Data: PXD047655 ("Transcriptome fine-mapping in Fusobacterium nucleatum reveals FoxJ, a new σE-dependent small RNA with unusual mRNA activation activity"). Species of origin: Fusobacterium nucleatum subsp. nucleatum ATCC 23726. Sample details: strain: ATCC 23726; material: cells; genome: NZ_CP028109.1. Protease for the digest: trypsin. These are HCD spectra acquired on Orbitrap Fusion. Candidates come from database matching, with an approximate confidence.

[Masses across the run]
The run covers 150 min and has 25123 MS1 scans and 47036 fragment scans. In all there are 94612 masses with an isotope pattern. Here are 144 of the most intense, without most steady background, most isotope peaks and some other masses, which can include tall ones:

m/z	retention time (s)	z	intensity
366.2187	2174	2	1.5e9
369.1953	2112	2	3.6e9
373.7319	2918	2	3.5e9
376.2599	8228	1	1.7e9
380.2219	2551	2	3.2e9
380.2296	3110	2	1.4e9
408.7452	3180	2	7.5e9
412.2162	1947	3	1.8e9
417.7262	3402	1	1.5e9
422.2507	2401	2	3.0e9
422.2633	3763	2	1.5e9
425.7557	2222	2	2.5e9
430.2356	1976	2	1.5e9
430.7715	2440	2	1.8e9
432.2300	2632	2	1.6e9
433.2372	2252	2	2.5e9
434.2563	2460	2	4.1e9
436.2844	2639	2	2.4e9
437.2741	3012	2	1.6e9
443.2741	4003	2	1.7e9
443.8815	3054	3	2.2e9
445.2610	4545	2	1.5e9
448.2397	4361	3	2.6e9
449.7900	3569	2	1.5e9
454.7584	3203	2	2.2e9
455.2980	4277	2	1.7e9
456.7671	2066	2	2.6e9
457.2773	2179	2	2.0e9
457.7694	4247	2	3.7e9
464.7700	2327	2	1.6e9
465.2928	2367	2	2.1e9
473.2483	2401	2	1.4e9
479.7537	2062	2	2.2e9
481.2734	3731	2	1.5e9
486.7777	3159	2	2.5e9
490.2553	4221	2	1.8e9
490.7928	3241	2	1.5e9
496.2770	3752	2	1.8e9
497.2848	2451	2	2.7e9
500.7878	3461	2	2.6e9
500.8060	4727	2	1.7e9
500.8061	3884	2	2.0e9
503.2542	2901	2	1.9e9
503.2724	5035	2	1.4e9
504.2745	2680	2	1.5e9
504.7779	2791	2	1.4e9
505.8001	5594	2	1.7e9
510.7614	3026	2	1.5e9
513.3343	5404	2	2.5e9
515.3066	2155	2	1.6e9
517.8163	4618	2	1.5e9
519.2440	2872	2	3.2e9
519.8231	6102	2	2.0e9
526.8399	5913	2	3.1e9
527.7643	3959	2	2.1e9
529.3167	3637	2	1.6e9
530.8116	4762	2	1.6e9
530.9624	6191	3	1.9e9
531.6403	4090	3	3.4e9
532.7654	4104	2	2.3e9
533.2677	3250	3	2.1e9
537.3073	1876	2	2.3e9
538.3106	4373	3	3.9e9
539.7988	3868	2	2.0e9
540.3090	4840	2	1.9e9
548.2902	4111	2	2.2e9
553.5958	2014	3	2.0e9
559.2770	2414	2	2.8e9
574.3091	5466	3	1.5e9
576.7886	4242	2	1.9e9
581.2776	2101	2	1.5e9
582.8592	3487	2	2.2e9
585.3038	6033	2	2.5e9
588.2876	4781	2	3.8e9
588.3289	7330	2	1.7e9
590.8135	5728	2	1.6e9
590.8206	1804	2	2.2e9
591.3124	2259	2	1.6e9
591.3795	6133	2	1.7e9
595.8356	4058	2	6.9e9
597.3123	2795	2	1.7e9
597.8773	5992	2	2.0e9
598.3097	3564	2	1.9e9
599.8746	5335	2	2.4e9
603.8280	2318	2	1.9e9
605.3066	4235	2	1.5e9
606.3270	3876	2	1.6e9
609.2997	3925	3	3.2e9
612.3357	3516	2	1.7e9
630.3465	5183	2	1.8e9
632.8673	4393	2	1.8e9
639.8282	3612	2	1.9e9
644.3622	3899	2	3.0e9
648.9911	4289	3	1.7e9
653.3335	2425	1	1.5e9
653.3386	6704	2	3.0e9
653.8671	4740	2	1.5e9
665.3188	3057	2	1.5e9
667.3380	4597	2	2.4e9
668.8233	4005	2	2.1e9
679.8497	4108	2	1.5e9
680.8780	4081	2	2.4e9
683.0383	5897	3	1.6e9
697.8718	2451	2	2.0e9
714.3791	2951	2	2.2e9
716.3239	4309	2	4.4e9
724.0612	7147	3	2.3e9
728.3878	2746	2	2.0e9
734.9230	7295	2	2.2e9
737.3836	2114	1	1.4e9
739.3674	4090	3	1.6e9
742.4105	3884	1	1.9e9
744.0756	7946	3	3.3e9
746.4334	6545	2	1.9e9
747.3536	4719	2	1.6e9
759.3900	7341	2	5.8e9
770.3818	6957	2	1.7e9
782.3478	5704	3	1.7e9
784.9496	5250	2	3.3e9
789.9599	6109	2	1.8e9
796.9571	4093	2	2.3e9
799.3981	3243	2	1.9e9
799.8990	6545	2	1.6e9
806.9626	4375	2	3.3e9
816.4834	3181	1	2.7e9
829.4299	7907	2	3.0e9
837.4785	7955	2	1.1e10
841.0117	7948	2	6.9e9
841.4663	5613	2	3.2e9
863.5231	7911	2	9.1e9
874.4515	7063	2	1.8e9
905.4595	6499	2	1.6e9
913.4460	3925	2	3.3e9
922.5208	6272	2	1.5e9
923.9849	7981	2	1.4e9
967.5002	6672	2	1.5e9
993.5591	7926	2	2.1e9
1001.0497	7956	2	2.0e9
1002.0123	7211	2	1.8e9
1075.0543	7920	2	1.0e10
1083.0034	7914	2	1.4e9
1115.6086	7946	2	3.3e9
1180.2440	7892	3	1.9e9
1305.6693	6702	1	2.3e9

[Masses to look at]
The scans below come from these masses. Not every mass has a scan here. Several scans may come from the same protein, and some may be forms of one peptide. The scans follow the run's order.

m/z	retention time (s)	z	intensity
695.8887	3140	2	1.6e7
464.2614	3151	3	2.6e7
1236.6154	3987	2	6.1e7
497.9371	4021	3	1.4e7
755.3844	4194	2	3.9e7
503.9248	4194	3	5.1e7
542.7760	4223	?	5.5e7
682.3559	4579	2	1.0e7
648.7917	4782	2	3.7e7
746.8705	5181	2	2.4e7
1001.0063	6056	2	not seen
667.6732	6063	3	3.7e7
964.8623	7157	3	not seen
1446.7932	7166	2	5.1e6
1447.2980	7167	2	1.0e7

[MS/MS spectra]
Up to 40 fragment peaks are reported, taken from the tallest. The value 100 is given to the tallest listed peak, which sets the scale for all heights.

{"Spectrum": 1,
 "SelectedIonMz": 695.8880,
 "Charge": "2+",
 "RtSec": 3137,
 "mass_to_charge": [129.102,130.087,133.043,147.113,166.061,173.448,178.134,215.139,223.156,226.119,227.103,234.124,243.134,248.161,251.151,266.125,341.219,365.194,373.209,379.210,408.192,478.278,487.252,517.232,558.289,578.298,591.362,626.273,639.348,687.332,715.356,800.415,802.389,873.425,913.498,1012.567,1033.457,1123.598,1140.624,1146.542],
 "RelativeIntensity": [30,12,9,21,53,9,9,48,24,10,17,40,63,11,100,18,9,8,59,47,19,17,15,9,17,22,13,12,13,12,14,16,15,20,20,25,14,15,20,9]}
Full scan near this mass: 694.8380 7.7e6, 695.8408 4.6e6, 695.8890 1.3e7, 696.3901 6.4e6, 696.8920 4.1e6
Ion assignments:
129.102	y1-H2O
130.087	y1-NH3
147.113	y1
223.156	a2
227.103	internal-PE
251.151	b2
266.125	internal-HQ
341.219	internal-QVL
365.194	internal-HQV
373.209	y3
379.210	b3
478.278	b4
487.252	y4
558.289	y5
591.362	b5
639.348	y11++
687.332	y6
800.415	y7
913.498	y8
1012.567	y9
1123.598	y10-NH3
1140.624	y10
Leading candidate: IHQVLLEANPEK
How sure: 0.99
Source protein: Nickel ABC transporter, periplasmic nickel-binding protein (nikA, D5RAX1)
Probably mixed in: LELC[Carbamidomethyl]ASHGIC[Carbamidomethyl]TK (2+), giving b2 243.134, y2 248.161, y3 408.192, y5 578.298, y6 715.356, y7 802.389, y8 873.425, y9 1033.457, y10 1146.542

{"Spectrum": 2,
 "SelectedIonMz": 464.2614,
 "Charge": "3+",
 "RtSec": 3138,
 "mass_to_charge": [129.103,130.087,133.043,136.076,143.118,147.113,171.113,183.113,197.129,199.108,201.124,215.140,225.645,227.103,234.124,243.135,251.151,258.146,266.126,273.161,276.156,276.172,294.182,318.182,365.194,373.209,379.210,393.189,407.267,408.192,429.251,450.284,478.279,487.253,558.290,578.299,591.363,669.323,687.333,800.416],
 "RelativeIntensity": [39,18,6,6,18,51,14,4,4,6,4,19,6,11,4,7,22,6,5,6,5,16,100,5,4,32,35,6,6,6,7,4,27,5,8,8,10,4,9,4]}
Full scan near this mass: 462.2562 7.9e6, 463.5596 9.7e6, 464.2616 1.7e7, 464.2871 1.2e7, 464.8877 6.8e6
Same neutral mass as scan 1, at another charge and at about the same time. Recurring here: that scan's b4, b5, y1, y3, y4, y5, y6 and y7.
Ion assignments:
129.103	y1-H2O
130.087	y1-NH3
147.113	y1
199.108	internal-PE-CO
215.140	internal-LE-CO
227.103	internal-PE
243.135	internal-LE
251.151	b2
258.146	y2-H2O
266.126	internal-HQ
276.156	y2
365.194	internal-HQV
373.209	y3
379.210	b3
450.284	a4
478.279	b4
487.253	y4
558.290	y5
591.363	b5
669.323	y6-H2O
687.333	y6
800.416	y7
Leading candidate: IHQVLLEANPEK
How sure: 0.99
Source protein: Nickel ABC transporter, periplasmic nickel-binding protein (nikA, D5RAX1)

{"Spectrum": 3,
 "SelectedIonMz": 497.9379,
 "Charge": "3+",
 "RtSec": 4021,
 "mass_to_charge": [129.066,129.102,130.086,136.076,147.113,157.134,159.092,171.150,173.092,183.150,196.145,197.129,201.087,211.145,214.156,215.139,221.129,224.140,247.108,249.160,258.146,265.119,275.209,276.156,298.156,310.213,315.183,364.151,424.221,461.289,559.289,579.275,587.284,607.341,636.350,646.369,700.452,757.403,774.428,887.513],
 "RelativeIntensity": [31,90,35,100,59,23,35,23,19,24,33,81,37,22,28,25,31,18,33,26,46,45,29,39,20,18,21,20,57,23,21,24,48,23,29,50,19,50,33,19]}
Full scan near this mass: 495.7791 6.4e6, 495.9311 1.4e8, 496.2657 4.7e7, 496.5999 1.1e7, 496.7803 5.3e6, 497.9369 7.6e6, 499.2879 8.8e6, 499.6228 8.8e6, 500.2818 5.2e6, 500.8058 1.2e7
Ion assignments:
129.102	y1-H2O
130.086	y1-NH3
136.076	Y immonium
147.113	y1
159.092	W immonium
173.092	internal-AE-CO
201.087	internal-AE
214.156	a2
224.140	b2-H2O
275.209	y2
315.183	internal-WK
364.151	internal-AEY
424.221	b4-H2O
461.289	y3
587.284	b5-H2O
646.369	y5
757.403	y6-NH3
774.428	y6
887.513	y7
Leading candidate: QIAEYIQGQWKK
How sure: 0.99
Source protein: Nickel ABC transporter, periplasmic nickel-binding protein (nikA, D5RAX1)

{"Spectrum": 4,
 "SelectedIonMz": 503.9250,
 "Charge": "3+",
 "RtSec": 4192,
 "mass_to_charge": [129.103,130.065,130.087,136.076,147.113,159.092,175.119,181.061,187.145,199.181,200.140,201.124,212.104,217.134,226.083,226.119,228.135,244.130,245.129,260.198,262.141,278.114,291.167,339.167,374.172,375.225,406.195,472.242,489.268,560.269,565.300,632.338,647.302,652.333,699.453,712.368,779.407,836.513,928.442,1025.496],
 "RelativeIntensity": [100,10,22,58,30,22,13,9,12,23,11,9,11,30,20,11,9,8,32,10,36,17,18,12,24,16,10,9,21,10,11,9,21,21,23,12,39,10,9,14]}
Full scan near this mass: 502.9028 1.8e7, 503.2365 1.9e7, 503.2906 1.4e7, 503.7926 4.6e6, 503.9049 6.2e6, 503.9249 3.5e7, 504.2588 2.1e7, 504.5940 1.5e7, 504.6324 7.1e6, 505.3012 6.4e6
Ion assignments:
129.103	y1-H2O
130.087	y1-NH3
136.076	Y immonium
147.113	y1
226.083	b2-H2O
244.130	y2-H2O
262.141	y2
339.167	b3-H2O
374.172	internal-PFE
375.225	y3
472.242	y4-NH3
489.268	y4
565.300	b5-NH3
652.333	y5
712.368	b6-NH3
928.442	y7
1025.496	y8
Leading candidate: QDLKPFEYNLDK
How sure: 0.99
Source protein: Nickel ABC transporter, periplasmic nickel-binding protein (nikA, D5RAX1)

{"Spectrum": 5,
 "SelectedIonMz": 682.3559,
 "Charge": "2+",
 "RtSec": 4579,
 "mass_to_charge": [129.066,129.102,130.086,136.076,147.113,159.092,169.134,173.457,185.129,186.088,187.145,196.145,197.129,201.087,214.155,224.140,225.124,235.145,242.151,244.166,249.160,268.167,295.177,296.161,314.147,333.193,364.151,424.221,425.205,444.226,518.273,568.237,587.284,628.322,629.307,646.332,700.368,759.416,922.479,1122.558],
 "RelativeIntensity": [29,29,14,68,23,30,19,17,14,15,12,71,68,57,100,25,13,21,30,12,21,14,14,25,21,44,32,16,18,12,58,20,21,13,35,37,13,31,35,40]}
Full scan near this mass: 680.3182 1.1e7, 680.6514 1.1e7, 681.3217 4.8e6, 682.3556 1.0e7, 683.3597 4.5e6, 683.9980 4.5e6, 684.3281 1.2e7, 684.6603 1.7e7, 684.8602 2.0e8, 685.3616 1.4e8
Relative to scan 3, this peptide measures about 128.09 Da lighter. Shared peaks include scan 3's y1. Shifted by that mass: that scan's y3 to 333.193 (y2 here), y5 to 518.273 (y4 here), y6 to 646.332 (y5 here), y7 to 759.416 (y6 here).
Ion assignments:
129.102	y1-H2O
130.086	y1-NH3
136.076	Y immonium
147.113	y1
159.092	W immonium
185.129	internal-IA
186.088	internal-QG
201.087	internal-AE
214.155	a2
224.140	b2-H2O
225.124	b2-NH3
242.151	b2
295.177	b3-H2O
296.161	b3-NH3
314.147	internal-QGQ
333.193	y2
364.151	internal-AEY
424.221	b4-H2O
425.205	b4-NH3
444.226	y3-NH3
518.273	y4
587.284	b5-H2O
629.307	y5-NH3
646.332	y5
700.368	b6-H2O
759.416	y6
922.479	y7
1122.558	y9
Leading candidate: QIAEYIQGQWK
How sure: 0.99
Source protein: Nickel ABC transporter, periplasmic nickel-binding protein (nikA, D5RAX1)

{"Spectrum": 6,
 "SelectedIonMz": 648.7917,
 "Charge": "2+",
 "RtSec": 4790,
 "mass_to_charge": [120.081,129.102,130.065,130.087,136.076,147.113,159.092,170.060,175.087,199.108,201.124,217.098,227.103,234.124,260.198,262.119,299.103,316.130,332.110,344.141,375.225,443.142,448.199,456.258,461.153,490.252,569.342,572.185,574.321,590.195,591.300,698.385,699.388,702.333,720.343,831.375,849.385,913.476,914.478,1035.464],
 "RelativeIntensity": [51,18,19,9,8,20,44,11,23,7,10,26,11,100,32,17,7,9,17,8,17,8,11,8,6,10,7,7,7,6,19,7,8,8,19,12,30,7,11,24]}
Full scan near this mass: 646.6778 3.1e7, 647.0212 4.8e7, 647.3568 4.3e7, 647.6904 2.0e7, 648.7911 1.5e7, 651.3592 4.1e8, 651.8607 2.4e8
Ion assignments:
120.081	F immonium
129.102	y1-H2O
130.087	y1-NH3
147.113	y1
159.092	W immonium
234.124	a2
260.198	y2
262.119	b2
316.130	internal-WE
332.110	internal-TDD
375.225	y3
448.199	b3
461.153	internal-ETDD
490.252	y4
591.300	y5
702.333	y6-H2O
720.343	y6
831.375	y7-H2O
849.385	y7
1035.464	y8
Leading candidate: NFWEETDDLK
How sure: 0.99
Source protein: Nickel ABC transporter, periplasmic nickel-binding protein (nikA, D5RAX1)

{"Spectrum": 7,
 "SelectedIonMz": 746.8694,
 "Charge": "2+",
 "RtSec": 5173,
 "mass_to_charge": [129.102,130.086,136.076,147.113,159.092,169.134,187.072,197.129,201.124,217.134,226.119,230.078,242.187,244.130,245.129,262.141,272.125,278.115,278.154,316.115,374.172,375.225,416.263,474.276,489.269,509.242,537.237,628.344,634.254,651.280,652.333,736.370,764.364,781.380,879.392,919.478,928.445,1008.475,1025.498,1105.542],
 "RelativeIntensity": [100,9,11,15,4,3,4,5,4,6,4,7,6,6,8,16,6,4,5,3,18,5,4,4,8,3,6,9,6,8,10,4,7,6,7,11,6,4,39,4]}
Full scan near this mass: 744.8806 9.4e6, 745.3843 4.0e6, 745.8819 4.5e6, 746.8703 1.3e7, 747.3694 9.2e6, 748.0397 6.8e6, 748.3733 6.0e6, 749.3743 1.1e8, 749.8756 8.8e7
Compared with scan 4, the neutral mass is about 17.03 Da lighter. The peaks in common include scan 4's y1, y2, y3, y4, y5, y7 and y8.
Ion assignments:
129.102	y1-H2O
130.086	y1-NH3
136.076	Y immonium
147.113	y1
244.130	y2-H2O
262.141	y2
374.172	internal-PFE
375.225	y3
489.269	y4
537.237	internal-PFEY
651.280	internal-PFEYN
652.333	y5
764.364	internal-PFEYNL
781.380	y6
928.445	y7
1008.475	y8-NH3
1025.498	y8
Leading candidate: [Gln->pyro-Glu]-QDLKPFEYNLDK
How sure: 0.99
Source protein: Nickel ABC transporter, periplasmic nickel-binding protein (nikA, D5RAX1)

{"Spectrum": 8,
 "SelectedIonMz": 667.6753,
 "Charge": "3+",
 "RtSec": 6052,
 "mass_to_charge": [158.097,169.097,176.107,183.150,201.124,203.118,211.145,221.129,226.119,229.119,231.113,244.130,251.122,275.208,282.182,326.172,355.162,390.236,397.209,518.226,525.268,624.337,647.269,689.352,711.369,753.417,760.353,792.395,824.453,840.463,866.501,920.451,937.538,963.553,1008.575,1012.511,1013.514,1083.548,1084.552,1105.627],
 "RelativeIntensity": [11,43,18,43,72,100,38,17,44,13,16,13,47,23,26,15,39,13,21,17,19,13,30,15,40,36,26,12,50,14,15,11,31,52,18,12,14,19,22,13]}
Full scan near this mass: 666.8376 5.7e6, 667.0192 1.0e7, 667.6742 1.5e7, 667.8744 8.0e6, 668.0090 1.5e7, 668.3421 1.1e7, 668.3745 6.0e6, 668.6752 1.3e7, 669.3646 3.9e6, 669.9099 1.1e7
Ion assignments:
251.122	a2
275.208	y2
390.236	y3
753.417	y6
866.501	y7
963.553	y8
Leading candidate: FMPQEYELPLSYIDKK
How sure: 0.90
Source protein: Nickel ABC transporter, periplasmic nickel-binding protein (nikA, D5RAX1)
Probably mixed in: DLPAILSVGASYK (2+), giving b2 229.119, b3 326.172, b4 397.209, y5 525.268, y6 624.337, y7 711.369, y8 824.453, b10 937.538, y10 1008.575, y11 1105.627

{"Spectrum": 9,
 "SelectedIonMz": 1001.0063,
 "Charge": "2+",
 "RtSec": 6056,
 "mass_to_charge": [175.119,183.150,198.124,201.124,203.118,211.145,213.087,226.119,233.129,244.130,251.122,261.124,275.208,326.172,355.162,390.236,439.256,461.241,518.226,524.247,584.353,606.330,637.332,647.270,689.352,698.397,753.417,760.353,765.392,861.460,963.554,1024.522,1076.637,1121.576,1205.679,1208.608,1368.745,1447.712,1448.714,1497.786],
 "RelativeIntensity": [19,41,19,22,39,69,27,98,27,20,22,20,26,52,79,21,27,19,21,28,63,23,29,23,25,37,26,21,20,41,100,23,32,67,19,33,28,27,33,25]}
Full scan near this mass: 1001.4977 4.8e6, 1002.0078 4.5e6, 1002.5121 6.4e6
The same neutral mass as scan 8, in a different charge state and at about the same time. The peaks in common include that scan's y2, y3, y6 and y8.
Ion assignments:
251.122	a2
275.208	y2
355.162	internal-PQE
390.236	y3
461.241	internal-PLSY
518.226	internal-PQEY
647.270	internal-PQEYE
689.352	internal-PLSYID
753.417	y6
760.353	internal-PQEYEL
963.554	y8
1076.637	y9
1205.679	y10
1368.745	y11
1497.786	y12
Leading candidate: FMPQEYELPLSYIDKK
How sure: 0.99
Source protein: Nickel ABC transporter, periplasmic nickel-binding protein (nikA, D5RAX1)
Probably mixed in: DLPLIGIEEVQADKMEAK (2+), giving b3 326.172, b4 439.256, y5 606.330, y13 1447.712

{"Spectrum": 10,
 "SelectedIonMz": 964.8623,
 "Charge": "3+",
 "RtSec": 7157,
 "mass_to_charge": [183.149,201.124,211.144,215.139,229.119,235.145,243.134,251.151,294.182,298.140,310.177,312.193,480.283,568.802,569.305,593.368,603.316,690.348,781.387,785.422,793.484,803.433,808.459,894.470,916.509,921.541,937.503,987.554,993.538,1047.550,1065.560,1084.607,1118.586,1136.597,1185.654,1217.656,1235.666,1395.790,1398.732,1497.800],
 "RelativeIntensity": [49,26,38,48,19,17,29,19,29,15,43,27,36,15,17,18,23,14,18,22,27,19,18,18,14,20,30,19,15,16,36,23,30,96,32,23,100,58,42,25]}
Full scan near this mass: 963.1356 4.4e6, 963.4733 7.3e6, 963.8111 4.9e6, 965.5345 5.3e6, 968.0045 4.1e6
Ion assignments:
183.149	internal-PL-CO
201.124	internal-SL
211.144	internal-PL
215.139	a2
243.134	b2
251.151	internal-LH
294.182	internal-PLT-H2O
310.177	y2
312.193	internal-PLT
480.283	y4
568.802	b10++
569.305	b10++ iso1
593.368	y5
603.316	internal-PLTYQ
690.348	internal-PLTYQS
793.484	y7
808.459	b7
921.541	y8
937.503	b8
1047.550	b9-H2O
1065.560	b9
1084.607	y9
1118.586	b10-H2O
1136.597	b10
1185.654	y10
1217.656	b11-H2O
1235.666	b11
1395.790	y12
1398.732	b12
1497.800	b13
Leading candidate: EILTTLHEQAVYVPLTYQSLIAVYK
How sure: 0.99
Source protein: Nickel ABC transporter, periplasmic nickel-binding protein (nikA, D5RAX1)

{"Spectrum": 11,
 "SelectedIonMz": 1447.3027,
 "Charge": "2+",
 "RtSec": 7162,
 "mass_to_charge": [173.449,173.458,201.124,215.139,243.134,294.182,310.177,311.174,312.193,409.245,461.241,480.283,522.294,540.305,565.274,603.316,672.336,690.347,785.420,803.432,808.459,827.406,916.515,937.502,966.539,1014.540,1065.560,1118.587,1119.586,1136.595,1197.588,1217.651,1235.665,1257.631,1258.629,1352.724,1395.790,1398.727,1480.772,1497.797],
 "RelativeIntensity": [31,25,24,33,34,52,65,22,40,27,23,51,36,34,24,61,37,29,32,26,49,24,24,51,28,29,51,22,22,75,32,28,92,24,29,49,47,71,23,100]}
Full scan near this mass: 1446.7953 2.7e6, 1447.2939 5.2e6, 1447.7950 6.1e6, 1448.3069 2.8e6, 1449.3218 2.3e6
Ion assignments:
201.124	internal-SL
215.139	a2
243.134	b2
294.182	internal-PLT-H2O
310.177	y2
312.193	internal-PLT
409.245	y3
480.283	y4
540.305	b5-H2O
603.316	internal-PLTYQ
690.347	internal-PLTYQS
808.459	b7
937.502	b8
1065.560	b9
1118.587	b10-H2O
1119.586	b10-H2O iso1
1136.595	b10
1217.651	b11-H2O
1235.665	b11
1395.790	y12
1398.727	b12
1480.772	b13-NH3
1497.797	b13
Leading candidate: EILTTLHEQAVYVPLTYQSLIAVYK at M+1
How sure: 0.90
Source protein: Nickel ABC transporter, periplasmic nickel-binding protein (nikA, D5RAX1)

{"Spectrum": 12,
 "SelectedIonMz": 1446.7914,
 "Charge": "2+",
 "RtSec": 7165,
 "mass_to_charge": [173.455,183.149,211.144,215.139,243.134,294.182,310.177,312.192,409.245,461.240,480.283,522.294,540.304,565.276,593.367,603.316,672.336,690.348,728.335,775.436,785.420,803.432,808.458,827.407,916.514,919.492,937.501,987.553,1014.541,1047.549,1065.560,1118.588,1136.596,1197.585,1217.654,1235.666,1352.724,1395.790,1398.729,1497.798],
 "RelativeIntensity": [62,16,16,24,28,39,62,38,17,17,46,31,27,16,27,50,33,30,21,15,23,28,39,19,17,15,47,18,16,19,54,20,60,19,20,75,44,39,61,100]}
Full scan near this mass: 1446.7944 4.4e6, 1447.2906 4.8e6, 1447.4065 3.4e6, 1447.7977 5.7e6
Same neutral mass as scan 10, at another charge and at about the same time. The peaks in common include scan 10's b10, b11, b12, b13, y2, y4, y5 and y12.
Ion assignments:
183.149	internal-PL-CO
211.144	internal-PL
215.139	a2
243.134	b2
294.182	internal-PLT-H2O
310.177	y2
312.192	internal-PLT
409.245	y3
480.283	y4
540.304	b5-H2O
593.367	y5
603.316	internal-PLTYQ
690.348	internal-PLTYQS
808.458	b7
919.492	b8-H2O
937.501	b8
1047.549	b9-H2O
1065.560	b9
1118.588	b10-H2O
1136.596	b10
1217.654	b11-H2O
1235.666	b11
1395.790	y12
1398.729	b12
1497.798	b13
Leading candidate: EILTTLHEQAVYVPLTYQSLIAVYK
How sure: 0.99
Source protein: Nickel ABC transporter, periplasmic nickel-binding protein (nikA, D5RAX1)

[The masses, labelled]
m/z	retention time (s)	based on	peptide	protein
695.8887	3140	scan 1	IHQVLLEANPEK	nikA
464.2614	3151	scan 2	IHQVLLEANPEK	nikA
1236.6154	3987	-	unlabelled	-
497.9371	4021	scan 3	QIAEYIQGQWKK	nikA
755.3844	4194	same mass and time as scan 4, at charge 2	QDLKPFEYNLDK	nikA
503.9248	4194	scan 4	QDLKPFEYNLDK	nikA
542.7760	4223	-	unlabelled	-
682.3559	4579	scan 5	QIAEYIQGQWK	nikA
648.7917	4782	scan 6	NFWEETDDLK	nikA
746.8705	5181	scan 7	[Gln->pyro-Glu]-QDLKPFEYNLDK	nikA
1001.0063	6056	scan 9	FMPQEYELPLSYIDKK	nikA
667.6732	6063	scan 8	FMPQEYELPLSYIDKK	nikA
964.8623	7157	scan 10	EILTTLHEQAVYVPLTYQSLIAVYK	nikA
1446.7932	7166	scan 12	EILTTLHEQAVYVPLTYQSLIAVYK	nikA
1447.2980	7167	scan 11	EILTTLHEQAVYVPLTYQSLIAVYK at M+1	nikA

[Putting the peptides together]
- Scans 1, 2, 3, 4, 5, 6, 7, 8, 9, 10, 11 and 12: 7 peptides of Nickel ABC transporter, periplasmic nickel-binding protein (nikA, D5RAX1). These scans cover residues 336-347, 386-397, 411-420, 469-480, 487-511 and 519-534 of its 534 residues.